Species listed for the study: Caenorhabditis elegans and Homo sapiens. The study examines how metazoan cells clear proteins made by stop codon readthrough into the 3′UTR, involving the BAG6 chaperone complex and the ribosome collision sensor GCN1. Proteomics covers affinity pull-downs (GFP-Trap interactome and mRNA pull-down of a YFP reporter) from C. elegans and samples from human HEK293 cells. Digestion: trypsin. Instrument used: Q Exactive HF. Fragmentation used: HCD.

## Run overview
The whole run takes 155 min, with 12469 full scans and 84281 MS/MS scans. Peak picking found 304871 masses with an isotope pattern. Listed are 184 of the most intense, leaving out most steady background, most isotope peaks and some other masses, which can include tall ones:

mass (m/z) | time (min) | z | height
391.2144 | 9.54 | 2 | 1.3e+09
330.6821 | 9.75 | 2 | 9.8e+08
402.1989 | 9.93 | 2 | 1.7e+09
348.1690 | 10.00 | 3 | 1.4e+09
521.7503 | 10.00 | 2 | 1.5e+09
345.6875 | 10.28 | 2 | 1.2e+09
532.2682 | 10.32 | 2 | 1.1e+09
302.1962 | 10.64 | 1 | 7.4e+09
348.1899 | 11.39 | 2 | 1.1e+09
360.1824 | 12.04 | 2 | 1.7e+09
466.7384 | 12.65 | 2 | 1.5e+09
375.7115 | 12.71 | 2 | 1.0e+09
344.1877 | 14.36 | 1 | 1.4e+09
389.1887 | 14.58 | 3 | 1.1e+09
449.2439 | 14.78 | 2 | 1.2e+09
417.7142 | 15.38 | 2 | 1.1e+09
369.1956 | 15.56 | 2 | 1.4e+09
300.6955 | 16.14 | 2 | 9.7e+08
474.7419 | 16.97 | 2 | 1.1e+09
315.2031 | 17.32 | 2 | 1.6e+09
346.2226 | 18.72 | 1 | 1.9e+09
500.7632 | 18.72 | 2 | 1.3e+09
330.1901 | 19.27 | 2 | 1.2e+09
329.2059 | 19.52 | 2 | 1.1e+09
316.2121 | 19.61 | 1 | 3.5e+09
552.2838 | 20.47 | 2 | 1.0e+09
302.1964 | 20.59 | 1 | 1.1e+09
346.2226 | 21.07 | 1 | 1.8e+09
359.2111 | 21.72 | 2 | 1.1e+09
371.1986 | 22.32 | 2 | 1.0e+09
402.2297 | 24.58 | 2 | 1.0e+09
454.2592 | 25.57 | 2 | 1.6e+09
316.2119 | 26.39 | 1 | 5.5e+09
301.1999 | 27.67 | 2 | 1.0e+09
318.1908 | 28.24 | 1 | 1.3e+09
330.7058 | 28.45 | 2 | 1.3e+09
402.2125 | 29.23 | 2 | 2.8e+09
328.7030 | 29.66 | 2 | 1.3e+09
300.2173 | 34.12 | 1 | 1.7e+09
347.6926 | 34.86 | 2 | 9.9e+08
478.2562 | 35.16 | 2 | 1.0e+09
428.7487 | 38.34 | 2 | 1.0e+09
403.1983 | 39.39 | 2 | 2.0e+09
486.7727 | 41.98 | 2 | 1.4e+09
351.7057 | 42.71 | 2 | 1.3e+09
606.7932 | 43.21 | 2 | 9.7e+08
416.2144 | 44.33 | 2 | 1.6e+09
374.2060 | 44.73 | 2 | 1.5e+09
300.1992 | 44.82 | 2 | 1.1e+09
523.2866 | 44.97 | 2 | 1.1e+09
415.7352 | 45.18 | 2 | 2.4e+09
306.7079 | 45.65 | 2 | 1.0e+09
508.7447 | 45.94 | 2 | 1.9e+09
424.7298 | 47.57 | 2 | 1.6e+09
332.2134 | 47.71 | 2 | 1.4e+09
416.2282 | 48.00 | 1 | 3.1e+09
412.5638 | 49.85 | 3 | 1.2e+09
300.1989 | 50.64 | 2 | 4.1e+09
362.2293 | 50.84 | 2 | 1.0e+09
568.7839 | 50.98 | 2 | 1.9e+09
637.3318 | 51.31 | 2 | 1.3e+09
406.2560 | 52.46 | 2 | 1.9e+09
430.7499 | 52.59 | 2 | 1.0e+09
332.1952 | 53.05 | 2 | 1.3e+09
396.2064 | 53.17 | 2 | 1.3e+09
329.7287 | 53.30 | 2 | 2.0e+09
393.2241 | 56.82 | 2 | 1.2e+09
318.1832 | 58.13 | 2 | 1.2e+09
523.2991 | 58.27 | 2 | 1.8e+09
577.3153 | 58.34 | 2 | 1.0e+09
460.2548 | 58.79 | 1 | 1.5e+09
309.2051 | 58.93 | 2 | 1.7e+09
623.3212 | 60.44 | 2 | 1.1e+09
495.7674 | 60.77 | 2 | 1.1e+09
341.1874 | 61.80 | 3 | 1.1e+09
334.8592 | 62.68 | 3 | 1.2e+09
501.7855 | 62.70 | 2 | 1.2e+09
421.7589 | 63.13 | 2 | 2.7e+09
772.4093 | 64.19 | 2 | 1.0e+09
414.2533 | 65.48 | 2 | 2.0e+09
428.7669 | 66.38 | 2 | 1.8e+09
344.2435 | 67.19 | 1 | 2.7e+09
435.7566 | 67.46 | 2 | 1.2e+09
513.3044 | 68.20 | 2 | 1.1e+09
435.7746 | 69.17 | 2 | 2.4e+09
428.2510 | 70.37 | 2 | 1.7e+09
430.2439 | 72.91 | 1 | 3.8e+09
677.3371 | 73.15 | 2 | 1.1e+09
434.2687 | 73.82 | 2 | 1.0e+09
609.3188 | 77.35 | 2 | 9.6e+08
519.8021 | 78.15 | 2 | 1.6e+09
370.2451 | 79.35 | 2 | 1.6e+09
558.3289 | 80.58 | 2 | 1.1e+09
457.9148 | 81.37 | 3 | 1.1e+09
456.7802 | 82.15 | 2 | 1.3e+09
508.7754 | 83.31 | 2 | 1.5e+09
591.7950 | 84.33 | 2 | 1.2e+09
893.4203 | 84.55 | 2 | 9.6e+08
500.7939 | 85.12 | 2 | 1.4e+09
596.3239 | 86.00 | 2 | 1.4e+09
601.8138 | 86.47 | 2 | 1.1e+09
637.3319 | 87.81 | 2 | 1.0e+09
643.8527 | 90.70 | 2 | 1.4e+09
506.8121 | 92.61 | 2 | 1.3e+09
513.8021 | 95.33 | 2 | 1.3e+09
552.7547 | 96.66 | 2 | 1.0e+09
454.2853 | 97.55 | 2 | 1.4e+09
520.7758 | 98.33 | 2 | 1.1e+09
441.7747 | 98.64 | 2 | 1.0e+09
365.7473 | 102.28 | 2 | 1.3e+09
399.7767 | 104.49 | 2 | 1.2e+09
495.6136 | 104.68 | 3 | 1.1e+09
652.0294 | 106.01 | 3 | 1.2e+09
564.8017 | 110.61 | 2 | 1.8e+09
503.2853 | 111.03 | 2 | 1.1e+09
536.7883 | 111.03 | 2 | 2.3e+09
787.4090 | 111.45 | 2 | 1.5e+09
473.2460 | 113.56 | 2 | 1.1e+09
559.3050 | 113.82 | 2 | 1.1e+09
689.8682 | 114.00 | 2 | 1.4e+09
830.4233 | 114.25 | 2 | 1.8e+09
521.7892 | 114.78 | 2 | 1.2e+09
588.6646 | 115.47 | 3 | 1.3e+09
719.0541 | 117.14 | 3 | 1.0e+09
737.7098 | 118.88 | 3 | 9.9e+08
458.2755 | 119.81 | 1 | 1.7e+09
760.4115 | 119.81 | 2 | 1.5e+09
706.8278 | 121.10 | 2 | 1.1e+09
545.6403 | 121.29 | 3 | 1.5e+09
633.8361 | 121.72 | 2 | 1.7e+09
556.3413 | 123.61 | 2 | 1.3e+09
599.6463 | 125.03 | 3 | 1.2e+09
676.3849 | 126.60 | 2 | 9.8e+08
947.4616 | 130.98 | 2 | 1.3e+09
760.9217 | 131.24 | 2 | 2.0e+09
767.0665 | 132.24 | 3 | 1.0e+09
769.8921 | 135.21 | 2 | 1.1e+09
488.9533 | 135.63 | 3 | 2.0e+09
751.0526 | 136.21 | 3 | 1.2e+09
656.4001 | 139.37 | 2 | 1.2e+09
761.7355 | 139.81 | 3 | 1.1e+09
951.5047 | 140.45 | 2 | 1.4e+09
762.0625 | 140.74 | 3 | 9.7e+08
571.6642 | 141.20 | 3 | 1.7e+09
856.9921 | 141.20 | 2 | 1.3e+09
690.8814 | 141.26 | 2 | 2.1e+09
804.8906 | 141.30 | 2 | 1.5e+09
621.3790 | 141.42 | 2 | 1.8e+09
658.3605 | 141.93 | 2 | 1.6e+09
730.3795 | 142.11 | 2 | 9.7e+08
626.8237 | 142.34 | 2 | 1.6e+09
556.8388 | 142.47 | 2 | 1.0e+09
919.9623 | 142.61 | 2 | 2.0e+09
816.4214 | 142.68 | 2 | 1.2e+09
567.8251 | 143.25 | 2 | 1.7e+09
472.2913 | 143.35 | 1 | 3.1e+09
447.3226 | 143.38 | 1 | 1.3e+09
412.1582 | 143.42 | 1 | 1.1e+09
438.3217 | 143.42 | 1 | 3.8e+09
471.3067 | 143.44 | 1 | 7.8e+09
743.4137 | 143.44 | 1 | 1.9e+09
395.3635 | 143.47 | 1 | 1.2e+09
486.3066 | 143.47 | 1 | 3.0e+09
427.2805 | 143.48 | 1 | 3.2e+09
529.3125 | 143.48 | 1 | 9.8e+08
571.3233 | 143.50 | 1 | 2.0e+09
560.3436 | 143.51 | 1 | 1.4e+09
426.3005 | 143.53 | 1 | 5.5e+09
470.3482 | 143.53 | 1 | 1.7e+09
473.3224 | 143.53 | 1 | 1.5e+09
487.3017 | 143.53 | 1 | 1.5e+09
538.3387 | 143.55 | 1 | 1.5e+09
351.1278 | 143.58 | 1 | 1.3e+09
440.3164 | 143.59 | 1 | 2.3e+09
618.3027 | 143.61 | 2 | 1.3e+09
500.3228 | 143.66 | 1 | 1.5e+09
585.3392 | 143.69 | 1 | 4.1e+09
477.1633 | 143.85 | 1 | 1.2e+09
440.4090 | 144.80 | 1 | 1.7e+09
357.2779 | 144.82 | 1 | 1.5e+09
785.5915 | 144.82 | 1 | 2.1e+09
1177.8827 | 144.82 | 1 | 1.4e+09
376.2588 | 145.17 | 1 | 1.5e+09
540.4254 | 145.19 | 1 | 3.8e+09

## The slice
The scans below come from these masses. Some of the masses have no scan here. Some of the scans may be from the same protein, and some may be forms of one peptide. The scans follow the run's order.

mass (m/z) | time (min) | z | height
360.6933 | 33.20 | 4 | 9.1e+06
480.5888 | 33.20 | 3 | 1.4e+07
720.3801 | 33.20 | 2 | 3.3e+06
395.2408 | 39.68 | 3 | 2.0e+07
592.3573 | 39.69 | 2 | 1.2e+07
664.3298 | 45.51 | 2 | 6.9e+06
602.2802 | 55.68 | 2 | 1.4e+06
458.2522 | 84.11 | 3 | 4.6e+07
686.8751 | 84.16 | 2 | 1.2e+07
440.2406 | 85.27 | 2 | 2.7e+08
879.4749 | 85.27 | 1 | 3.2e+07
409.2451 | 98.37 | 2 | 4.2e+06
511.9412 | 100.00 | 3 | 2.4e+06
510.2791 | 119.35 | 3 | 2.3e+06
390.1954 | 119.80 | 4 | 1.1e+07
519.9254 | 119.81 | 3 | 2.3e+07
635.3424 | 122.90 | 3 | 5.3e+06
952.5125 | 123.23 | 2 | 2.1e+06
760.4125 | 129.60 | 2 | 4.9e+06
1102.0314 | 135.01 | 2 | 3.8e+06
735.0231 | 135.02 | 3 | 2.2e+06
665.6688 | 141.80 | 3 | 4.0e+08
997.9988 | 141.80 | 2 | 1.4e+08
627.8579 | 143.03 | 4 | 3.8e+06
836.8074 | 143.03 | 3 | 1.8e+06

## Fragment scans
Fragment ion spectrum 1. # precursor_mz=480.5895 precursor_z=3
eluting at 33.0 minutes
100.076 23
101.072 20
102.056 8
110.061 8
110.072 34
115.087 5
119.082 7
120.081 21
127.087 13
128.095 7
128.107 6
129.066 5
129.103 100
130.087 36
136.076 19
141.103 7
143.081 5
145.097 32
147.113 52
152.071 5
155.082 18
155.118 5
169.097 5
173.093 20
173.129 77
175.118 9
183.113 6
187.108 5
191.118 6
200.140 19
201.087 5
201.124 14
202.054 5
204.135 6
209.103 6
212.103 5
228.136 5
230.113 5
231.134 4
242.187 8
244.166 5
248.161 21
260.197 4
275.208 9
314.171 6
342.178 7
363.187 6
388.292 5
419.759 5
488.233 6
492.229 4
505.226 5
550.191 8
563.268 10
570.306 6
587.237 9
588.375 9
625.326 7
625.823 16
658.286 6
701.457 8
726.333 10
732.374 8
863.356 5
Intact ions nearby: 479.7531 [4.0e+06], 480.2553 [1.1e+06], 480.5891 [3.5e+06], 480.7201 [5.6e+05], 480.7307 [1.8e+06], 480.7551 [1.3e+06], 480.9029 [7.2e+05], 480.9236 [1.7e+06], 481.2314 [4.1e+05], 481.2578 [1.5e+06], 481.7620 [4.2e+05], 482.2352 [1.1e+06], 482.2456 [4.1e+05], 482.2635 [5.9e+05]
Ranking: {"ATQDDAHLAELKK": "near certain"}
From: Small ribosomal subunit protein uS19 (rps-15, Q9XVP0)
Fragment assignments: 147.113 y1, 275.208 y2, 388.292 y3, 588.375 y5, 701.457 y6, 419.759 y7++, 570.306 y10++, 173.093 b2, 129.103 y1-H2O, 130.087 y1-NH3, 625.326 y11-H2O++, 625.823 y11-NH3++, 155.082 b2-H2O, 145.097 a2, 314.171 int(LAE), 101.072 imm Q, 102.056 imm E, 110.072 imm H

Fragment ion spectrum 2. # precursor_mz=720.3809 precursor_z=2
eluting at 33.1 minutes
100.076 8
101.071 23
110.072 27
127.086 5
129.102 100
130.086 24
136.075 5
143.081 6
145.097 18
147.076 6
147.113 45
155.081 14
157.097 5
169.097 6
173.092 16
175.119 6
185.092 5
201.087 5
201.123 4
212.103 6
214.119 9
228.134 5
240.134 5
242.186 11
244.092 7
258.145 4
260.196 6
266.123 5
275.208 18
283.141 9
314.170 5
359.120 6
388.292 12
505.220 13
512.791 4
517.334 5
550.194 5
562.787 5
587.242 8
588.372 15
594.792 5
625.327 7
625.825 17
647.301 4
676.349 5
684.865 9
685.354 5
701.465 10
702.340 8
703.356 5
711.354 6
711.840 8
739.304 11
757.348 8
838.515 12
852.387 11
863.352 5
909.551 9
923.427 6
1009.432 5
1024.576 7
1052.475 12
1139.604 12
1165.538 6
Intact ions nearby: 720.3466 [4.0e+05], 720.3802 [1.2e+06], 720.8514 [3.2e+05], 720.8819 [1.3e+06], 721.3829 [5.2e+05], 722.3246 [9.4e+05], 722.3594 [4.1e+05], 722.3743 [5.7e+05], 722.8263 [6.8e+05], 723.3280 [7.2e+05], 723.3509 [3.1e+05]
The same neutral mass as scan 1, at another charge and at about the same time. Recurring here: that scan's b2, y1, y2, y3 and y5.
Ranking: {"ATQDDAHLAELKK": "near certain"}
From: Small ribosomal subunit protein uS19 (rps-15, Q9XVP0)
Fragment assignments: 147.113 y1, 275.208 y2, 388.292 y3, 517.334 y4, 588.372 y5, 838.515 y7, 909.551 y8, 1024.576 y9, 512.791 y9++, 1139.604 y10, 684.865 y12++, 173.092 b2, 739.304 b7, 852.387 b8, 923.427 b9, 1052.475 b10, 1165.538 b11, 129.102 y1-H2O, 130.086 y1-NH3, 625.327 y11-H2O++, 625.825 y11-NH3++, 676.349 y12-NH3++, 155.081 b2-H2O, 283.141 b3-H2O, 145.097 a2, 201.087 int(AE), 242.186 int(LK), 244.092 int(QD), 314.170 int(LAE), 359.120 int(QDD), 101.071 imm Q, 110.072 imm H

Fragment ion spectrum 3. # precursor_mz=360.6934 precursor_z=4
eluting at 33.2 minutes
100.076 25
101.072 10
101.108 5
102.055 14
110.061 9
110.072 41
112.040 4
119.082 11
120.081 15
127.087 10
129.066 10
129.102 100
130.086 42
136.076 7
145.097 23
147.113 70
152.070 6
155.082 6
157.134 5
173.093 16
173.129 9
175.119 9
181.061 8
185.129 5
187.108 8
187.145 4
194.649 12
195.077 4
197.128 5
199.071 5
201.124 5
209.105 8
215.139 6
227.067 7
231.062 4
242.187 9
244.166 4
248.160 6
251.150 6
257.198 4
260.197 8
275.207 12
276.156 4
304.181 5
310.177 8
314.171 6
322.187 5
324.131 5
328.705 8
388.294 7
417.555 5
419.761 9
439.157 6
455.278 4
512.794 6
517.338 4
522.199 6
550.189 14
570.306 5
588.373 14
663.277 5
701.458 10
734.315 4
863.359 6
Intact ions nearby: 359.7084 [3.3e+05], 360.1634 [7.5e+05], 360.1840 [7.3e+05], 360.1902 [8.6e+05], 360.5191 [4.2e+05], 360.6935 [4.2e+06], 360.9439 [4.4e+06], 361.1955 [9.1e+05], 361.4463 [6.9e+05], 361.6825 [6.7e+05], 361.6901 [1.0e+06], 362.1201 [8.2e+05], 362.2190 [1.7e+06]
The same neutral mass as scan 1, in a different charge state and at about the same time. Recurring here: scan 1's b2, y1, y2, y3, y5, y6, y7++ and y10++.
Ranking: {"ATQDDAHLAELKK": "near certain"}
From: Small ribosomal subunit protein uS19 (rps-15, Q9XVP0)
Fragment assignments: 147.113 y1, 275.207 y2, 388.294 y3, 194.649 y3++, 517.338 y4, 588.373 y5, 701.458 y6, 419.761 y7++, 455.278 y8++, 512.794 y9++, 570.306 y10++, 173.093 b2, 129.102 y1-H2O, 130.086 y1-NH3, 257.198 y2-H2O, 155.082 b2-H2O, 145.097 a2, 314.171 int(LAE), 322.187 int(AHL), 324.131 int(DAH), 439.157 int(DDAH), 101.072 imm Q, 101.108 imm K, 102.055 imm E, 110.072 imm H

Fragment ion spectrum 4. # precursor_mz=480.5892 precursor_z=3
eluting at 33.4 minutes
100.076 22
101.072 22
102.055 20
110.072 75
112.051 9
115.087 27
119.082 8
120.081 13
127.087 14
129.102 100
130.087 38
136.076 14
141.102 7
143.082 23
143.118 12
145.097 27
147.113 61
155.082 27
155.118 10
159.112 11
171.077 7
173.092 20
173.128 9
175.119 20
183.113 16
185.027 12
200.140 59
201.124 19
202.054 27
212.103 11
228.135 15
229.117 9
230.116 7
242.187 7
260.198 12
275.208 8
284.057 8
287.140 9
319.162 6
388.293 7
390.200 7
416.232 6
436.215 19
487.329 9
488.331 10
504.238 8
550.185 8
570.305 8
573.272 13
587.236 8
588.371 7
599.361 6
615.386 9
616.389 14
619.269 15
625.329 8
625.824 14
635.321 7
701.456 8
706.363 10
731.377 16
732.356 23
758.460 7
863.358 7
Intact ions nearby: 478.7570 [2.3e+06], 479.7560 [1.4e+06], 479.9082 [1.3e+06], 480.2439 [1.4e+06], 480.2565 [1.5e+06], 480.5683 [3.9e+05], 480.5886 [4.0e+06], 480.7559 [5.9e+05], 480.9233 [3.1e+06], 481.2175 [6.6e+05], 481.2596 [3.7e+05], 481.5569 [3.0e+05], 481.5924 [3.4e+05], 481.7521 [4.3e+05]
The same precursor as scan 1 and at about the same time. Recurring here: scan 1's b2, y1, y2, y3, y5, y6 and y10++.
Ranking: {"ATQDDAHLAELKK": "near certain"}
From: Small ribosomal subunit protein uS19 (rps-15, Q9XVP0)
Fragment assignments: 147.113 y1, 275.208 y2, 388.293 y3, 588.371 y5, 701.456 y6, 570.305 y10++, 173.092 b2, 129.102 y1-H2O, 130.087 y1-NH3, 625.329 y11-H2O++, 625.824 y11-NH3++, 155.082 b2-H2O, 145.097 a2, 101.072 imm Q, 102.055 imm E, 110.072 imm H

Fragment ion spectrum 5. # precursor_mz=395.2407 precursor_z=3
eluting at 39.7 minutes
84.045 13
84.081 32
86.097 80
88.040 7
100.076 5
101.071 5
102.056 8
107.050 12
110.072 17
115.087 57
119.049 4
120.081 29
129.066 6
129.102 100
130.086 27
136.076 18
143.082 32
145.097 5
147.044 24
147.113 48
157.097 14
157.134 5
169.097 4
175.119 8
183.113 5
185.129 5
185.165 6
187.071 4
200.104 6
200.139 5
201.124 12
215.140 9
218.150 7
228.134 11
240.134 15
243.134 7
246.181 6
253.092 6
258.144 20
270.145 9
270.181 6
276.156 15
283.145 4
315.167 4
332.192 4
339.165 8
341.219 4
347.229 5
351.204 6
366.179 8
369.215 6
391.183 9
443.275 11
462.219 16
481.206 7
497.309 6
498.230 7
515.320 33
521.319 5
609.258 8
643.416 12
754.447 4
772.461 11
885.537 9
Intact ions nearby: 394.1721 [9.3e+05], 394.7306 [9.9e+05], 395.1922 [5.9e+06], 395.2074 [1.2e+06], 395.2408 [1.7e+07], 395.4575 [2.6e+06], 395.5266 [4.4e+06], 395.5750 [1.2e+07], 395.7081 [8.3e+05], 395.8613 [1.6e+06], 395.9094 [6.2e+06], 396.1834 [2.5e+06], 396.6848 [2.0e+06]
Ranking: {"AAGVLEKPATVK": "near certain"}
From: Small ribosomal subunit protein uS19 (rps-15, Q9XVP0)
Fragment assignments: 147.113 y1, 246.181 y2, 347.229 y3, 515.320 y5, 643.416 y6, 772.461 y7, 885.537 y8, 443.275 y8++, 521.319 y10++, 143.082 b2, 200.104 b3, 129.102 y1-H2O, 130.086 y1-NH3, 201.124 y4-NH3++, 497.309 y5-H2O, 754.447 y7-H2O, 115.087 a2, 101.071 int(AG-CO), 129.066 int(AG), 157.097 int(GV), 169.097 int(PA), 215.140 int(LE-CO), 228.134 int(AGV), 240.134 int(EK-H2O), 243.134 int(LE), 258.144 int(EK), 270.145 int(PAT), 270.181 int(GVL), 341.219 int(AGVL), 369.215 int(PATV), 84.045 imm E-H2O, 84.081 imm K-NH3, 86.097 imm L/I, 102.056 imm E

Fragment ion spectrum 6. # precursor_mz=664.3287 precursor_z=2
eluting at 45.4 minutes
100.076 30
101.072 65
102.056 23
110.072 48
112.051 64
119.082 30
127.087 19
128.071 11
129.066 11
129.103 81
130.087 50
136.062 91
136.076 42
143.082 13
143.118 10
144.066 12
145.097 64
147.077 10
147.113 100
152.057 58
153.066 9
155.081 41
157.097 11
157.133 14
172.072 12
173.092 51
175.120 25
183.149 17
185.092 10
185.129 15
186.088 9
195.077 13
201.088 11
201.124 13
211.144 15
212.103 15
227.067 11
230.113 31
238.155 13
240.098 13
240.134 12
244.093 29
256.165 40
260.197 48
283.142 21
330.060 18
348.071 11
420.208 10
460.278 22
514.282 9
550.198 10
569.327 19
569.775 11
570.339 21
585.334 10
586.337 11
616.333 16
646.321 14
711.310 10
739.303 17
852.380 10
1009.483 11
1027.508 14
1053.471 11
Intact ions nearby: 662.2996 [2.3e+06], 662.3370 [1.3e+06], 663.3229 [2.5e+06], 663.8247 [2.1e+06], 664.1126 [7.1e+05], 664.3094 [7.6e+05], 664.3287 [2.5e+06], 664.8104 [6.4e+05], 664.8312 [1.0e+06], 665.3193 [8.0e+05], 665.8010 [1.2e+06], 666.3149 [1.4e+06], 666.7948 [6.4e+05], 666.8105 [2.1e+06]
Ranking: {"ATQDDAH(ox)LAELK": "long shot"}
From: Small ribosomal subunit protein uS19 (rps-15, Q9XVP0), if the peptide is right
Fragment assignments: 147.113 y1, 260.197 y2, 460.278 y4, 1027.508 y9, 173.092 b2, 129.103 y1-H2O, 130.087 y1-NH3, 569.775 y10-NH3++, 155.081 b2-H2O, 283.142 b3-H2O, 145.097 a2, 101.072 imm Q, 102.056 imm E, 110.072 imm H

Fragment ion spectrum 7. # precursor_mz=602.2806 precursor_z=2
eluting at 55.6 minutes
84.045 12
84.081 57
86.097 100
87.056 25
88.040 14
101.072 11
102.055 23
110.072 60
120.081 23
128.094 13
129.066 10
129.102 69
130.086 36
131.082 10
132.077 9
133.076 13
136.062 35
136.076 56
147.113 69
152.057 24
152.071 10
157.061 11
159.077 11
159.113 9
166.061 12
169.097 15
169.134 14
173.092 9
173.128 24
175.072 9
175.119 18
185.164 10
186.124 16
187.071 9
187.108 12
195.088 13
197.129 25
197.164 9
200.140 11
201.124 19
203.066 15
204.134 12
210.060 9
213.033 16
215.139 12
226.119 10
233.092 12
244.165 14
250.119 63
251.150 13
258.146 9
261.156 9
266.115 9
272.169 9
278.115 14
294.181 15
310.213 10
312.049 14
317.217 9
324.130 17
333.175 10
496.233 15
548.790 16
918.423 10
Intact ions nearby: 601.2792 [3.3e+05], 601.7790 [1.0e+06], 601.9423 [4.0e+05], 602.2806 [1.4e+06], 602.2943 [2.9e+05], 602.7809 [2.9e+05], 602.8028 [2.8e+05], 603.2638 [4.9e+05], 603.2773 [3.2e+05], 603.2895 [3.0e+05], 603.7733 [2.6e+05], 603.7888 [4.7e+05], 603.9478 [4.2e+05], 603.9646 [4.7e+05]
Ranking: unassigned

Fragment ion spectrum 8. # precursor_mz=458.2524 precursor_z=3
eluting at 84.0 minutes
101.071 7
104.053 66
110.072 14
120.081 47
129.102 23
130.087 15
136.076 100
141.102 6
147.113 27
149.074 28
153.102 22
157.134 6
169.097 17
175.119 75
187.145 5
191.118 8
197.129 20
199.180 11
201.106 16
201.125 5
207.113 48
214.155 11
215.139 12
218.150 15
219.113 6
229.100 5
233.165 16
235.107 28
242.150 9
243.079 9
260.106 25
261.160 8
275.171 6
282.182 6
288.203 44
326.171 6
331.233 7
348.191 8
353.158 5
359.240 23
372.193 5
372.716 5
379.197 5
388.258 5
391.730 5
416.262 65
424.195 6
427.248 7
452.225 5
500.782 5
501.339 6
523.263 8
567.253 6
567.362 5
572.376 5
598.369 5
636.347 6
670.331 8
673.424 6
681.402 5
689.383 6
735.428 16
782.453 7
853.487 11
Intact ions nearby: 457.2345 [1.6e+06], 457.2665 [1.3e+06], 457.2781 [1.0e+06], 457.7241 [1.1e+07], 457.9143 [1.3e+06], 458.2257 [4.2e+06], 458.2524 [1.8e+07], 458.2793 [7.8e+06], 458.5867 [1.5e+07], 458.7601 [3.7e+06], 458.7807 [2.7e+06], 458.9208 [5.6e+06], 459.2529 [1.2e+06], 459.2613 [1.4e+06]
Ranking: {"MQIFATNHVIAK": "near certain"}
From: Large ribosomal subunit protein eL20 (rpl-18A, O44480)
Fragment assignments: 147.113 y1, 218.150 y2, 331.233 y3, 567.362 y5, 681.402 y6, 782.453 y7, 391.730 y7++, 853.487 y8, 427.248 y8++, 500.782 y9++, 260.106 b2, 129.102 y1-H2O, 130.087 y1-NH3, 201.125 y2-NH3, 243.079 b2-NH3, 353.158 int(TNH), 424.195 int(ATNH), 452.225 int(TNHV), 101.071 imm Q, 104.053 imm M, 110.072 imm H, 120.081 imm F

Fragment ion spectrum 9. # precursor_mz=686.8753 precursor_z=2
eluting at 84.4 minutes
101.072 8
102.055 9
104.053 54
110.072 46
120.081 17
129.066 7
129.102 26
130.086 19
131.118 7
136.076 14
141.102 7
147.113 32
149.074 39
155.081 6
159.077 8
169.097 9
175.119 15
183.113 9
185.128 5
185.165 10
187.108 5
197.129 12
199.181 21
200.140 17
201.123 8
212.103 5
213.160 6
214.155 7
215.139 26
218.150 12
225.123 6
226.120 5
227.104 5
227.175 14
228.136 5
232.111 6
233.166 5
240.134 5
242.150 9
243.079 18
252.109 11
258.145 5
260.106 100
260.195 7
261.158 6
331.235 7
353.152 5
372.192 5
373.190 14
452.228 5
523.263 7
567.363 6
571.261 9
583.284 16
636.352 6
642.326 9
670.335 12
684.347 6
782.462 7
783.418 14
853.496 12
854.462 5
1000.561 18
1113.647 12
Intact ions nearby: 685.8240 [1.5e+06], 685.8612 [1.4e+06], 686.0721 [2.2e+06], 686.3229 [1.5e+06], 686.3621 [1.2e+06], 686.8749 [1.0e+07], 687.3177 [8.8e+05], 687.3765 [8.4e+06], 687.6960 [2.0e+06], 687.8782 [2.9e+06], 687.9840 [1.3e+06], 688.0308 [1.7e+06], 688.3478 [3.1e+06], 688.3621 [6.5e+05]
The same neutral mass as scan 8, in a different charge state and at about the same time. The peaks in common include that scan's b2, y1, y2, y3, y5, y7 and y8.
Ranking: {"MQIFATNHVIAK": "near certain"}
From: Large ribosomal subunit protein eL20 (rpl-18A, O44480)
Fragment assignments: 147.113 y1, 218.150 y2, 331.235 y3, 567.363 y5, 782.462 y7, 853.496 y8, 1000.561 y9, 1113.647 y10, 260.106 b2, 373.190 b3, 129.102 y1-H2O, 130.086 y1-NH3, 200.140 y2-H2O, 201.123 y2-NH3, 243.079 b2-NH3, 232.111 a2, 185.128 int(IA), 185.165 int(VI-CO), 213.160 int(VI), 214.155 int(QI-CO), 242.150 int(QI), 252.109 int(NH), 452.228 int(TNHV), 101.072 imm Q, 104.053 imm M, 110.072 imm H, 120.081 imm F

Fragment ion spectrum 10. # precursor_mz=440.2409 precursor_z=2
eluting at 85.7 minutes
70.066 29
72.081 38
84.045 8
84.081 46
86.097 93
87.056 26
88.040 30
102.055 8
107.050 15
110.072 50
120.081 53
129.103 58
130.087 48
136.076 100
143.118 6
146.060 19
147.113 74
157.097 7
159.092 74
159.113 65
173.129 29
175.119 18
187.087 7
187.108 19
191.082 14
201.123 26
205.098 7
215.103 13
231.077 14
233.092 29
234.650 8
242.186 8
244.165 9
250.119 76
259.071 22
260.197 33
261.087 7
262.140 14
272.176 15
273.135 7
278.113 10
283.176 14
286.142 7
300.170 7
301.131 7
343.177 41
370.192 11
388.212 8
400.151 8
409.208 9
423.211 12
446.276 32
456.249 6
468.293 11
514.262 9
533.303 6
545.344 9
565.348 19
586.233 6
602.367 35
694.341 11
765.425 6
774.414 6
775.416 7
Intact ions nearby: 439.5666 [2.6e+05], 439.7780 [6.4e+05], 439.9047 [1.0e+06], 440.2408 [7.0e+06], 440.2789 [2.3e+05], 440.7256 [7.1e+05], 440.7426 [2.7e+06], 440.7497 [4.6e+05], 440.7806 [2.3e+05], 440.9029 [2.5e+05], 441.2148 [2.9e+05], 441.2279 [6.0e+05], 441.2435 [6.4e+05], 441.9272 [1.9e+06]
Ranking: {"NYGVWLK": "near certain"}
From: Large ribosomal subunit protein eL20 (rpl-18A, O44480)
Fragment assignments: 147.113 y1, 260.197 y2, 446.276 y3, 545.344 y4, 602.367 y5, 765.425 y6, 278.113 b2, 129.103 y1-H2O, 130.087 y1-NH3, 242.186 y2-H2O, 261.087 b2-NH3, 87.056 a1, 250.119 a2, 157.097 int(GV), 272.176 int(WL-CO), 300.170 int(WL), 343.177 int(GVW), 72.081 imm V, 84.081 imm K-NH3, 86.097 imm L/I, 136.076 imm Y, 159.092 imm W

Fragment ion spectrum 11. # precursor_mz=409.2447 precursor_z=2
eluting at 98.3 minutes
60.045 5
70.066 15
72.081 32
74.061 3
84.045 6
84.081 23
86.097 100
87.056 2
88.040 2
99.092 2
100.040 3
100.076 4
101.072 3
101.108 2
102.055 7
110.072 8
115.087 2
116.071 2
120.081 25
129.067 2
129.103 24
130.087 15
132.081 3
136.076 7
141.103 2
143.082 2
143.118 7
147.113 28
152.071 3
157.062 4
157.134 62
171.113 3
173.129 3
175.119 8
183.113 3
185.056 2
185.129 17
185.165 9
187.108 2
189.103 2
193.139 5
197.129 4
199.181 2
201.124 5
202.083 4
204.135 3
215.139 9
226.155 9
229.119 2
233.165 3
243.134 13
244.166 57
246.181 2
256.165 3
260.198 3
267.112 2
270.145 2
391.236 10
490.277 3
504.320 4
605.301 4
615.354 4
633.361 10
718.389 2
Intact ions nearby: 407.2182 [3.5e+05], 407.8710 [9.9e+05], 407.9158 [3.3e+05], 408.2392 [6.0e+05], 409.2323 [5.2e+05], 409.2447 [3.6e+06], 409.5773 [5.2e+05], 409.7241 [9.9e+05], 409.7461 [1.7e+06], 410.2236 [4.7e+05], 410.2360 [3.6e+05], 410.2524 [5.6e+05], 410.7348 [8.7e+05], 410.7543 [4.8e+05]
Ranking: {"ALELFPK": "near certain"}
From: Transcription initiation factor IIB (ttb-1, O16991)
Fragment assignments: 147.113 y1, 244.166 y2, 391.236 y3, 504.320 y4, 633.361 y5, 185.129 b2, 129.103 y1-H2O, 130.087 y1-NH3, 226.155 y2-H2O, 615.354 y5-H2O, 157.134 a2, 215.139 int(LE-CO), 243.134 int(LE), 70.066 imm P, 84.045 imm E-H2O, 84.081 imm K-NH3, 86.097 imm L/I, 101.108 imm K, 102.055 imm E, 120.081 imm F

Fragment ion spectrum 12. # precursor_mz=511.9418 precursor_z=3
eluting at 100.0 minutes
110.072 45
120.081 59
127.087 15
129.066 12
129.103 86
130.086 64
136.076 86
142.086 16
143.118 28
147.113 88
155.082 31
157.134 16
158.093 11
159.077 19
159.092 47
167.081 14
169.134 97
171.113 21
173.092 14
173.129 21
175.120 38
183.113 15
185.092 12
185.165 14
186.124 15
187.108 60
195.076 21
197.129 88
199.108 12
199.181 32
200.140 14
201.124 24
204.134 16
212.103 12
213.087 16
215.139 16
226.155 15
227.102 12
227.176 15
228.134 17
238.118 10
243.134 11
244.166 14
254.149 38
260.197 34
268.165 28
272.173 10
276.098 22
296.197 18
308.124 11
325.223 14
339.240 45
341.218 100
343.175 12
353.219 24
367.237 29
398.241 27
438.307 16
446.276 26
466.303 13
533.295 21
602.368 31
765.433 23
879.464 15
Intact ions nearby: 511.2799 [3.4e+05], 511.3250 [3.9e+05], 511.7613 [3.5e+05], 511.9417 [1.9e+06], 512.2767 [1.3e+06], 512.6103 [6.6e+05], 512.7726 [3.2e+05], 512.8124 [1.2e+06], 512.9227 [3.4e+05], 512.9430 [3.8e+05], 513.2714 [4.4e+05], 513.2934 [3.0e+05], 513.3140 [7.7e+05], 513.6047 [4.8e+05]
Relative to scan 10, this peptide measures about 654.34 Da heavier. Shared peaks include scan 10's y1, y2, y3, y5 and y6.
Ranking: {"NPGTVK(cm)NYGVWLK": "likely"}
From: Large ribosomal subunit protein eL20 (rpl-18A, O44480), if the peptide is right
Fragment assignments: 147.113 y1, 260.197 y2, 446.276 y3, 602.368 y5, 765.433 y6, 879.464 y7, 533.295 y8++, 212.103 b2, 129.103 y1-H2O, 130.086 y1-NH3, 195.076 b2-NH3, 343.175 int(GVW), 136.076 imm Y, 159.092 imm W

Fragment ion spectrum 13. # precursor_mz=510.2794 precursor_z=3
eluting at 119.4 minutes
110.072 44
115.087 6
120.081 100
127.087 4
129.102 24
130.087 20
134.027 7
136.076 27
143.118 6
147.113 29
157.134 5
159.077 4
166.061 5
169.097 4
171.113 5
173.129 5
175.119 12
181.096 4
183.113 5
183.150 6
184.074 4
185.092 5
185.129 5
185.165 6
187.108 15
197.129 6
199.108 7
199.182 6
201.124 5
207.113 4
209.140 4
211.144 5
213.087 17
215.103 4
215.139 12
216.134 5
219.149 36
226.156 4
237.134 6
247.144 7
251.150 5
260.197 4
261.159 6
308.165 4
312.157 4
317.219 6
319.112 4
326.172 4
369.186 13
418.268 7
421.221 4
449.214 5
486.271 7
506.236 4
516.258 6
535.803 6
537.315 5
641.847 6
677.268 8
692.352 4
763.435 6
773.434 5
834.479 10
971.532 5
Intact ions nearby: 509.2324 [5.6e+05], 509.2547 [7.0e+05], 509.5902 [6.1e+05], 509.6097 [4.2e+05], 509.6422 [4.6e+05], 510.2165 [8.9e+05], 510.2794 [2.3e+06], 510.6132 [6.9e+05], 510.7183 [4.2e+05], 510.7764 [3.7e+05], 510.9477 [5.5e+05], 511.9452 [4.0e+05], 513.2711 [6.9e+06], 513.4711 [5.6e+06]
Ranking: {"VFPDVHATMITGIK": "near certain"}
From: Actin-interacting protein 1 (unc-78, Q11176)
Fragment assignments: 147.113 y1, 260.197 y2, 317.219 y3, 418.268 y4, 763.435 y7, 834.479 y8, 971.532 y9, 486.271 y9++, 535.803 y10++, 641.847 y12++, 247.144 b2, 129.102 y1-H2O, 130.087 y1-NH3, 201.124 y4-NH3++, 219.149 a2, 143.118 int(GI-CO), 159.077 int(TG), 171.113 int(GI), 185.092 int(PD-CO), 187.108 int(DV-CO), 197.129 int(IT-H2O), 209.140 int(VH-CO), 213.087 int(PD), 215.103 int(DV), 215.139 int(IT), 237.134 int(VH), 312.157 int(PDV), 449.214 int(PDVH), 110.072 imm H, 120.081 imm F

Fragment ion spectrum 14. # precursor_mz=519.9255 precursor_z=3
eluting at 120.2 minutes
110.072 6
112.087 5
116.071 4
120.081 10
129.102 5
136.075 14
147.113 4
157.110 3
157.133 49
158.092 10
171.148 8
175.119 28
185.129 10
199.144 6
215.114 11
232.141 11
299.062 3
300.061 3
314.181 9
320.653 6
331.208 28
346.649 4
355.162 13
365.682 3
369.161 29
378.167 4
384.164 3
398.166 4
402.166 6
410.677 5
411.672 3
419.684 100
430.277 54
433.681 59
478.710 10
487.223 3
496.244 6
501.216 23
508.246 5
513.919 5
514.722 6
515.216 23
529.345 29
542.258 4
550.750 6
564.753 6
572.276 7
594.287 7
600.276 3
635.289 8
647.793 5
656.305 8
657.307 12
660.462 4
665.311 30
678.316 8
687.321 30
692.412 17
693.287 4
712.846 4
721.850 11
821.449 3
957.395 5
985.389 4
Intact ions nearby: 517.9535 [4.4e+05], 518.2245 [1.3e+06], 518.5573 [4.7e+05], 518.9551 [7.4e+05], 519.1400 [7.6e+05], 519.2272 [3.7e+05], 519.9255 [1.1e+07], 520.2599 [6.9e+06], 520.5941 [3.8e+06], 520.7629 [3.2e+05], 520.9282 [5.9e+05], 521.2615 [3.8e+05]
Ranking: {"ALGETLNEYVVVGR plus a calcium ion in place of two protons (+37.947 Da), site not determined": "very likely"}
From: Large ribosomal subunit protein eL20 (rpl-18A, O44480)
Fragment assignments: 175.119 y1, 232.141 y2, 331.208 y3, 430.277 y4, 529.345 y5, 692.412 y6, 487.223 y8++, 594.287 y10++, 687.321 y12++, 496.244 y13+++, 185.129 b2, 157.110 y1-H2O, 158.092 y1-NH3, 215.114 y2-NH3, 314.181 y3-NH3, 478.710 y8-NH3++, 678.316 y12-H2O++, 157.133 a2, 513.919 parent-H2O+++, 171.148 int(VV-CO), 199.144 int(VV), 112.087 imm R-NH3, 136.075 imm Y

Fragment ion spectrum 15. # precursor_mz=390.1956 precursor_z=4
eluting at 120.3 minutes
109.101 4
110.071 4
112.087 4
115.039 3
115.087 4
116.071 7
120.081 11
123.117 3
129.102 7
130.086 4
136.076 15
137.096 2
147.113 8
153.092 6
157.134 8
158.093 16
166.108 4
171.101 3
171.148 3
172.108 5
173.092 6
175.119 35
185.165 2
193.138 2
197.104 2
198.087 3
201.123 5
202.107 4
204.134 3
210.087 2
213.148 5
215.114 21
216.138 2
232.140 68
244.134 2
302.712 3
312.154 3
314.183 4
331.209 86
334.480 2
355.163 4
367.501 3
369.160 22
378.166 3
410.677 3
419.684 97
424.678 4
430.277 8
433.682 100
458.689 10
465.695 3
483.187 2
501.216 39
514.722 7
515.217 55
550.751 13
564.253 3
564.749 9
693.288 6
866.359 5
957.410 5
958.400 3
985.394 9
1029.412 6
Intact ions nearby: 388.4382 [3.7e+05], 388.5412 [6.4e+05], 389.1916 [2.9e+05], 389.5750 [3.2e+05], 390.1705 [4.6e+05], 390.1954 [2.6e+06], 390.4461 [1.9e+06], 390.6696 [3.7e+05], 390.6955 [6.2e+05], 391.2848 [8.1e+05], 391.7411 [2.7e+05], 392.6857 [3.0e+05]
Ranking: {"ALGETLNEYVVVGR plus a calcium ion in place of two protons (+37.947 Da), site not determined": "toss-up"}
From: Large ribosomal subunit protein eL20 (rpl-18A, O44480), if the peptide is right
Fragment assignments: 175.119 y1, 232.140 y2, 331.209 y3, 166.108 y3++, 430.277 y4, 866.359 b8, 1029.412 b9, 158.093 y1-NH3, 215.114 y2-NH3, 314.183 y3-NH3, 157.134 a2, 112.087 imm R-NH3, 136.076 imm Y

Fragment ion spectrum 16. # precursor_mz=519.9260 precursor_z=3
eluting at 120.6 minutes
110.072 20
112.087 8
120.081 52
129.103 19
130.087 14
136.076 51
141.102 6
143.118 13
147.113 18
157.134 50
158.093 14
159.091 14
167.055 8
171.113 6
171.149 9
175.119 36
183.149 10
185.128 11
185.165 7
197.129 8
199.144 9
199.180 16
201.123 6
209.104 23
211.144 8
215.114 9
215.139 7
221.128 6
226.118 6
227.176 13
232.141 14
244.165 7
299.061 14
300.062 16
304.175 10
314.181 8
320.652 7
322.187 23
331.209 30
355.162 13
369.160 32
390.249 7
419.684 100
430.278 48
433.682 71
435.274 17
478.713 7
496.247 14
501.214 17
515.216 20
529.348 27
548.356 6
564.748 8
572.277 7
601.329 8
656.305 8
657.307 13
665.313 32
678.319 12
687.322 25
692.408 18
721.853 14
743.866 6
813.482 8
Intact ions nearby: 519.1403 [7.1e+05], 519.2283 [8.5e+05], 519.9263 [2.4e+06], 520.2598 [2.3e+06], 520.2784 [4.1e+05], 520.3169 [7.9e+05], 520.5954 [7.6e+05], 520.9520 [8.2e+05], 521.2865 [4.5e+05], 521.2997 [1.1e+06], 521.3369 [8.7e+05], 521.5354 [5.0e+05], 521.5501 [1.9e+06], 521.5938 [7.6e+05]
Same precursor as scan 14 and at about the same time. Recurring here: scan 14's y1, y2, y3, y4, y5, y6, y12++ and y13+++.
Ranking: {"ALGETLNEYVVVGR with a calcium ion in place of two protons (+37.947 Da); the site is not settled": "very likely"}
From: Large ribosomal subunit protein eL20 (rpl-18A, O44480)
Fragment assignments: 175.119 y1, 232.141 y2, 331.209 y3, 430.278 y4, 529.348 y5, 692.408 y6, 687.322 y12++, 743.866 y13++, 496.247 y13+++, 185.128 b2, 158.093 y1-NH3, 215.114 y2-NH3, 314.181 y3-NH3, 478.713 y8-NH3++, 678.319 y12-H2O++, 157.134 a2, 112.087 imm R-NH3, 136.076 imm Y

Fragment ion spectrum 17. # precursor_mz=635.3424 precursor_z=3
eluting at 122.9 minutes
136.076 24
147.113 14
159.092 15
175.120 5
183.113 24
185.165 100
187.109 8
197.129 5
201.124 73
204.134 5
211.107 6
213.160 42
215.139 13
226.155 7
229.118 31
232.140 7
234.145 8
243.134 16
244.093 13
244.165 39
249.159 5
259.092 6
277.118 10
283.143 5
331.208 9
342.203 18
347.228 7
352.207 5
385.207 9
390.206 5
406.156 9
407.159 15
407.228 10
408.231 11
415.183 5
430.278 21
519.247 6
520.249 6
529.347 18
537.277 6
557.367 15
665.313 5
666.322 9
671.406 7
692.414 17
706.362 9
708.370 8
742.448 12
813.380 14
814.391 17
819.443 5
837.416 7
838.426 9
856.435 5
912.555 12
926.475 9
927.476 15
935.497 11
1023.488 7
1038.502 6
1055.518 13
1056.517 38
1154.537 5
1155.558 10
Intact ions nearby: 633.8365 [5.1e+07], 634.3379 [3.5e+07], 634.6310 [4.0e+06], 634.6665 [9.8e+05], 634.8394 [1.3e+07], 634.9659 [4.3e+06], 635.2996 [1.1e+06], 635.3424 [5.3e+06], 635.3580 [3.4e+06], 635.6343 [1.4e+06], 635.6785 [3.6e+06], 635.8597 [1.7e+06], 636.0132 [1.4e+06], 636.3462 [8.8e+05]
Compared with scan 16, the neutral mass is about 346.25 Da heavier. The peaks in common include scan 16's y1, y2, y3, y4, y5 and y6.
Ranking: {"PTK(cm)ALGETLNEYVVVGR": "likely"}
From: Large ribosomal subunit protein eL20 (rpl-18A, O44480), if the peptide is right
Fragment assignments: 175.120 y1, 232.140 y2, 331.208 y3, 430.278 y4, 529.347 y5, 692.414 y6, 935.497 y8, 385.207 b3, 856.435 b8, 838.426 b8-H2O, 136.076 imm Y

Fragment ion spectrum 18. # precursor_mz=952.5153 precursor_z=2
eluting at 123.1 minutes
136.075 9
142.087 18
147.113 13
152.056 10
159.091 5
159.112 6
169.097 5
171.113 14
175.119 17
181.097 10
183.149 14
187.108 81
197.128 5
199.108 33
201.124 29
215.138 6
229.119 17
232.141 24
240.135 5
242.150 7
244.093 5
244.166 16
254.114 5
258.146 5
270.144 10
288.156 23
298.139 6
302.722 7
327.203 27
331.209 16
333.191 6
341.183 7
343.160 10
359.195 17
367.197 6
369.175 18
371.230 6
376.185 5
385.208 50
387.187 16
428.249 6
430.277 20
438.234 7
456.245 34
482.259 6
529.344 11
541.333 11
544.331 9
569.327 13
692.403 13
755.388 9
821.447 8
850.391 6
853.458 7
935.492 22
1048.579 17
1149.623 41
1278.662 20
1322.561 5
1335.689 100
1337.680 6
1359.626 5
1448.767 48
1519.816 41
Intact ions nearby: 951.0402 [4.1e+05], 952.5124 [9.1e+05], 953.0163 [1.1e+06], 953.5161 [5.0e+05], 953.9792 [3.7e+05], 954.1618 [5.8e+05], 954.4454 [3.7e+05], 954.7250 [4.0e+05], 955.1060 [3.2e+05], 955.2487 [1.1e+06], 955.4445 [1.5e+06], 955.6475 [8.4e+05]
Against scan 16, the neutral mass is about 346.26 Da heavier. The peaks in common include scan 16's y1, y2, y3, y4, y5 and y6.
Ranking: {"PTK(cm)ALGETLNEYVVVGR": "likely"}
From: Large ribosomal subunit protein eL20 (rpl-18A, O44480), if the peptide is right
Fragment assignments: 175.119 y1, 232.141 y2, 331.209 y3, 430.277 y4, 529.344 y5, 692.403 y6, 821.447 y7, 935.492 y8, 1048.579 y9, 1149.623 y10, 1278.662 y11, 1335.689 y12, 1448.767 y13, 1519.816 y14, 853.458 y15++, 199.108 b2, 385.208 b3, 456.245 b4, 569.327 b5, 755.388 b7, 181.097 b2-H2O, 367.197 b3-H2O, 438.234 b4-H2O, 171.113 a2, 428.249 a4, 541.333 a5, 197.128 int(TL-H2O), 215.138 int(TL), 242.150 int(ALG), 244.093 int(NE), 258.146 int(K(cm)A), 270.144 int(TK(cm)-H2O), 288.156 int(TK(cm)), 341.183 int(TK(cm)A-H2O), 359.195 int(TK(cm)A), 371.230 int(K(cm)AL), 136.075 imm Y

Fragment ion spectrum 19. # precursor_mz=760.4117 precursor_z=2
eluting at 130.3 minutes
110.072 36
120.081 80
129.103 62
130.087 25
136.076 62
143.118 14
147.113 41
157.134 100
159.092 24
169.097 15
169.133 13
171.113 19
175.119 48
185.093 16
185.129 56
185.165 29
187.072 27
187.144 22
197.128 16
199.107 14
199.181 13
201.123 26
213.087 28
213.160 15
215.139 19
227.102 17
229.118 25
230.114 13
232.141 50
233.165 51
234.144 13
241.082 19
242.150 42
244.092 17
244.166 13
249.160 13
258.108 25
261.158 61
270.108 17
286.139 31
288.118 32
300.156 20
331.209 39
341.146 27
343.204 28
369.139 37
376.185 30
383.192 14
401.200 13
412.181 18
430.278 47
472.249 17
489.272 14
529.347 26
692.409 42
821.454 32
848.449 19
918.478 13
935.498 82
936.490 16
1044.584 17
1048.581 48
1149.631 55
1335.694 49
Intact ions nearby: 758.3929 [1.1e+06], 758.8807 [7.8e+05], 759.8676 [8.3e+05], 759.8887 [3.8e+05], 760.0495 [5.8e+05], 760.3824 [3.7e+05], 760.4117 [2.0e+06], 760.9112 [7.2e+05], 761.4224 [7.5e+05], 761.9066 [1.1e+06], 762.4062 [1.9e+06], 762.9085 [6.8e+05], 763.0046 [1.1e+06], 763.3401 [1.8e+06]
Compared with scan 14, the neutral mass is about 37.95 Da lighter. The peaks in common include that scan's b2, y1, y2, y3, y4, y5 and y6.
Ranking: {"ALGETLNEYVVVGR": "near certain"}
From: Large ribosomal subunit protein eL20 (rpl-18A, O44480)
Fragment assignments: 175.119 y1, 232.141 y2, 331.209 y3, 430.278 y4, 529.347 y5, 692.409 y6, 821.454 y7, 935.498 y8, 1048.581 y9, 1149.631 y10, 1335.694 y12, 185.129 b2, 242.150 b3, 918.478 y8-NH3, 157.134 a2, 143.118 int(LG-CO), 171.113 int(LG), 187.072 int(GE), 187.144 int(TL-CO), 197.128 int(TL-H2O), 215.139 int(TL), 244.092 int(NE), 270.108 int(GET-H2O), 288.118 int(GET), 300.156 int(LGE), 136.076 imm Y

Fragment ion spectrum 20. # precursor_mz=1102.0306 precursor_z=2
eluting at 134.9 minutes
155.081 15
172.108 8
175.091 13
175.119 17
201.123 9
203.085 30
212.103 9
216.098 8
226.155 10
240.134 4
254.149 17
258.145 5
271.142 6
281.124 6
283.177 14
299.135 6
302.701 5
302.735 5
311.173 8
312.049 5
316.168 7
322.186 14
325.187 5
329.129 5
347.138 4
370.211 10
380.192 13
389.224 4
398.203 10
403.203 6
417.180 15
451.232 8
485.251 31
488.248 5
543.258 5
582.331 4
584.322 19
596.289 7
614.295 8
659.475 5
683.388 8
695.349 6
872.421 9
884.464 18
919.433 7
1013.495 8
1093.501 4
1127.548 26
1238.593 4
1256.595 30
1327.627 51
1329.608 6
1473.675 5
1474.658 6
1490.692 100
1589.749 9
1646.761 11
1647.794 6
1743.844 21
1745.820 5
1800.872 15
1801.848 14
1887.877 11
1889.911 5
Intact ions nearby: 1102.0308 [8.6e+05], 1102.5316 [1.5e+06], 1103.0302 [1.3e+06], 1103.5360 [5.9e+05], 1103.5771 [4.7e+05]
Ranking: {"AMLSGPGVYAENESNVVYFR": "near certain"}
From: Elongin-C (elc-1, Q9BKS1)
Fragment assignments: 175.119 y1, 322.186 y2, 485.251 y3, 584.322 y4, 683.388 y5, 884.464 y7, 1013.495 y8, 1127.548 y9, 1256.595 y10, 1327.627 y11, 1490.692 y12, 1589.749 y13, 1646.761 y14, 1743.844 y15, 872.421 y15++, 1800.872 y16, 1887.877 y17, 203.085 b2, 316.168 b3, 403.203 b4, 614.295 b7, 1238.593 y10-H2O, 1473.675 y12-NH3, 596.289 b7-H2O, 695.349 b8-H2O, 175.091 a2, 1093.501 parent-NH3++, 155.081 int(GP), 201.123 int(LS), 212.103 int(GPG), 240.134 int(LSG-H2O), 254.149 int(PGV), 258.145 int(LSG), 299.135 int(SGPG), 311.173 int(GPGV), 488.248 int(PGVYA)

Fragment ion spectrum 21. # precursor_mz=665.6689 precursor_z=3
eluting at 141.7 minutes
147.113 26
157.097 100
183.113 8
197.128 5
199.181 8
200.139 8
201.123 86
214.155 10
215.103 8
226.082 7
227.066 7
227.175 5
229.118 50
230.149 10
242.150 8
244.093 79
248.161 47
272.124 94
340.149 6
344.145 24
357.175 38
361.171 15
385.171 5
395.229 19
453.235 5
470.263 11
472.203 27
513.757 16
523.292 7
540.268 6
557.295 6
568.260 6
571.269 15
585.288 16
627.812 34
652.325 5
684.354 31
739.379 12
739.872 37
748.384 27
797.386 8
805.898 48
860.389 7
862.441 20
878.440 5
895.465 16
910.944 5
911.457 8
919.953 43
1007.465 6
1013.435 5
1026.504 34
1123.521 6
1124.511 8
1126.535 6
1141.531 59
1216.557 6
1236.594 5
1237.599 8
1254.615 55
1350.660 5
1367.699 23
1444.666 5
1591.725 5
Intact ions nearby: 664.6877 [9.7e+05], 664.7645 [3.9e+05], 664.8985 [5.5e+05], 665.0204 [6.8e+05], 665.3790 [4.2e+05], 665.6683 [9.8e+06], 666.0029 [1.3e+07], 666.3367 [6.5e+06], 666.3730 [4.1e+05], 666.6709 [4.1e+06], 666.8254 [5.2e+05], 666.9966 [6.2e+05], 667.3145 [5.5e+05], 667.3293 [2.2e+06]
Ranking: {"GVDLDQLLDMSREQFTK": "near certain"}
From: Small ribosomal subunit protein uS19 (rps-15, Q9XVP0)
Fragment assignments: 147.113 y1, 248.161 y2, 395.229 y3, 523.292 y4, 652.325 y5, 895.465 y7, 1026.504 y8, 513.757 y8++, 1141.531 y9, 571.269 y9++, 1254.615 y10, 627.812 y10++, 1367.699 y11, 684.354 y11++, 748.384 y12++, 805.898 y13++, 862.441 y14++, 919.953 y15++, 157.097 b2, 272.124 b3, 230.149 y2-H2O, 878.440 y7-NH3, 1123.521 y9-H2O, 1124.511 y9-NH3, 1236.594 y10-H2O, 1237.599 y10-NH3, 739.379 y12-H2O++, 739.872 y12-NH3++, 797.386 y13-NH3++, 910.944 y15-H2O++, 199.181 int(LL-CO), 201.123 int(DL-CO), 214.155 int(QL-CO), 215.103 int(VD), 227.175 int(LL), 229.118 int(DL), 242.150 int(QL), 244.093 int(DQ), 344.145 int(DLD), 357.175 int(LDQ), 470.263 int(LDQL), 472.203 int(DLDQ)

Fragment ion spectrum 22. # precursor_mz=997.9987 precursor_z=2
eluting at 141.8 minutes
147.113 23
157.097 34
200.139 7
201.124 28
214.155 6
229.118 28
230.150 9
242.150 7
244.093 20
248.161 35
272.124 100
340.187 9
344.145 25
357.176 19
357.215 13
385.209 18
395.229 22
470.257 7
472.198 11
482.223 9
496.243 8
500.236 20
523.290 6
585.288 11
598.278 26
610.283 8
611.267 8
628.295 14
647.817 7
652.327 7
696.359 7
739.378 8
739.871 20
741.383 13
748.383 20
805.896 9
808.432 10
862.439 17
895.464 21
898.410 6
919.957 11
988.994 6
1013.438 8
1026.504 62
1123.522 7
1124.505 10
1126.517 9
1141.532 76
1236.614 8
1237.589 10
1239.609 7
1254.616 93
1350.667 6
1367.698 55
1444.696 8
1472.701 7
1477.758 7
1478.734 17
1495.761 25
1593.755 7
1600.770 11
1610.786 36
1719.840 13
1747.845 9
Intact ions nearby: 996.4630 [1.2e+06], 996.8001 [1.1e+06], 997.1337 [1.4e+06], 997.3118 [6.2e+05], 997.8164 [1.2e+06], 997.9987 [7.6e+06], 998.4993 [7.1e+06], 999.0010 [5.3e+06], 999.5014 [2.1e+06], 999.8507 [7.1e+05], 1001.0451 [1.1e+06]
The same neutral mass as scan 21, at another charge and at about the same time. Shared peaks include scan 21's y8, y9, y10, y11, y12++, y13++, y14++ and y15++.
Ranking: {"GVDLDQLLDMSREQFTK": "near certain"}
From: Small ribosomal subunit protein uS19 (rps-15, Q9XVP0)
Fragment assignments: 147.113 y1, 248.161 y2, 395.229 y3, 523.290 y4, 652.327 y5, 808.432 y6, 895.464 y7, 1026.504 y8, 1141.532 y9, 1254.616 y10, 1367.698 y11, 1495.761 y12, 748.383 y12++, 1610.786 y13, 805.896 y13++, 862.439 y14++, 919.957 y15++, 157.097 b2, 272.124 b3, 385.209 b4, 500.236 b5, 628.295 b6, 741.383 b7, 1472.701 b13, 1600.770 b14, 1747.845 b15, 230.150 y2-H2O, 1123.522 y9-H2O, 1124.505 y9-NH3, 1236.614 y10-H2O, 1237.589 y10-NH3, 1350.667 y11-NH3, 1477.758 y12-H2O, 1478.734 y12-NH3, 739.378 y12-H2O++, 739.871 y12-NH3++, 1593.755 y13-NH3, 482.223 b5-H2O, 610.283 b6-H2O, 611.267 b6-NH3, 357.215 a4, 1719.840 a15, 988.994 parent-H2O++, 201.124 int(DL-CO), 214.155 int(QL-CO), 229.118 int(DL), 242.150 int(QL), 244.093 int(DQ), 344.145 int(DLD), 357.176 int(LDQ)

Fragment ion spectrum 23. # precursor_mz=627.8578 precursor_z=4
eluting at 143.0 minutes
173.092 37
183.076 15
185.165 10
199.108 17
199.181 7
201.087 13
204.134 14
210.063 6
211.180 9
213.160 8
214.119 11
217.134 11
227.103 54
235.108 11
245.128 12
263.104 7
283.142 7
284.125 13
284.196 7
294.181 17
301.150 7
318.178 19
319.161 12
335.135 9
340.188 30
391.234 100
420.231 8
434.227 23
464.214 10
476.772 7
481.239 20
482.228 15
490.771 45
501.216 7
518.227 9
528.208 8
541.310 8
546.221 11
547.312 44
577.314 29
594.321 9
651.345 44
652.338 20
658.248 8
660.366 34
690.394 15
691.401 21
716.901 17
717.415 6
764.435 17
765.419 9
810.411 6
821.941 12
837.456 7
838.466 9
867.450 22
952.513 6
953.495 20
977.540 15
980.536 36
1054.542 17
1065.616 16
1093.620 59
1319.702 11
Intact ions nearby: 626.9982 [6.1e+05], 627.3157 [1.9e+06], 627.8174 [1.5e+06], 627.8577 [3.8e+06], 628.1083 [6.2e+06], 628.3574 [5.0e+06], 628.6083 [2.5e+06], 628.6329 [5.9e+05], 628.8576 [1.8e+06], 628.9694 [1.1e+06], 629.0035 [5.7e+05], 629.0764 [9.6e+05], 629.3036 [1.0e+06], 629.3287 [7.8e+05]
Ranking: {"THLRDMIILPELVGGVIGIYNGK": "near certain"}
From: Small ribosomal subunit protein uS19 (rps-15, Q9XVP0)
Fragment assignments: 204.134 y2, 318.178 y3, 481.239 y4, 594.321 y5, 651.345 y6, 764.435 y7, 977.540 y10, 867.450 b7, 434.227 b7++, 980.536 b8, 490.771 b8++, 1093.620 b9, 547.312 b9++, 1319.702 b11, 660.366 b11++, 716.901 b12++, 301.150 y3-NH3, 464.214 y4-NH3, 1065.616 a9, 214.119 int(VGG), 284.196 int(IGI), 335.135 int(YNG), 340.188 int(LPE)

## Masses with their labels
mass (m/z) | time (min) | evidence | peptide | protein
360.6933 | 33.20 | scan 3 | ATQDDAHLAELKK | rps-15
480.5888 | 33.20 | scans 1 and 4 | ATQDDAHLAELKK | rps-15
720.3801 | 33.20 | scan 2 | ATQDDAHLAELKK | rps-15
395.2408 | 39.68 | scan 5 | AAGVLEKPATVK | rps-15
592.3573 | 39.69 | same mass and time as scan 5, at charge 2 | AAGVLEKPATVK | rps-15
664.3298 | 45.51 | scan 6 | ATQDDAH(ox)LAELK (only a guess) | rps-15, if the peptide is right
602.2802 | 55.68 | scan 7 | unknown | -
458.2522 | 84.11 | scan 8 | MQIFATNHVIAK | rpl-18A
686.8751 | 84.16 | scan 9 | MQIFATNHVIAK | rpl-18A
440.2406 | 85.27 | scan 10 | NYGVWLK | rpl-18A
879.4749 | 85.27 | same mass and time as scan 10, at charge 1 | NYGVWLK | rpl-18A
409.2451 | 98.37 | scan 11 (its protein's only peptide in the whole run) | ALELFPK | ttb-1 (rests on one peptide)
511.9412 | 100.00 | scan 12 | NPGTVK(cm)NYGVWLK (uncertain) | rpl-18A, if the peptide is right
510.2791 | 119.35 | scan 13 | VFPDVHATMITGIK | unc-78
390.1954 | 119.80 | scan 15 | ALGETLNEYVVVGR + a calcium ion in place of two protons (+37.947 Da) (site open) (only a guess) | rpl-18A, if the peptide is right
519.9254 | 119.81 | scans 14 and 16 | ALGETLNEYVVVGR + a calcium ion in place of two protons (+37.947 Da) (site open) | rpl-18A
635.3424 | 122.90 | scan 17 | PTK(cm)ALGETLNEYVVVGR (uncertain) | rpl-18A, if the peptide is right
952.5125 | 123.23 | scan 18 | PTK(cm)ALGETLNEYVVVGR (uncertain) | rpl-18A, if the peptide is right
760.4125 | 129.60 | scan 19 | ALGETLNEYVVVGR | rpl-18A
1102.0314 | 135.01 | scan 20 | AMLSGPGVYAENESNVVYFR | elc-1
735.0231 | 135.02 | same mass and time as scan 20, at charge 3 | AMLSGPGVYAENESNVVYFR | elc-1
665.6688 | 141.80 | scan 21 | GVDLDQLLDMSREQFTK | rps-15
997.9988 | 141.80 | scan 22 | GVDLDQLLDMSREQFTK | rps-15
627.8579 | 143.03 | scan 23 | THLRDMIILPELVGGVIGIYNGK | rps-15
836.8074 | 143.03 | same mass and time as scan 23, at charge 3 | THLRDMIILPELVGGVIGIYNGK | rps-15

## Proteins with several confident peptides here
- Scans 1, 2, 3, 4, 5, 21, 22 and 23: 4 peptides of Small ribosomal subunit protein uS19 (rps-15, Q9XVP0). These scans cover residues 2-14, 25-41 and 72-106 of its 151 residues. Scan 6 may belong here too.
- Scans 8, 9, 10, 14, 16 and 19: 3 peptides of Large ribosomal subunit protein eL20 (rpl-18A, O44480). These scans cover residues 5-18, 33-44 and 80-86 of its 180 residues. Scans 12, 15, 17 and 18 may belong here too.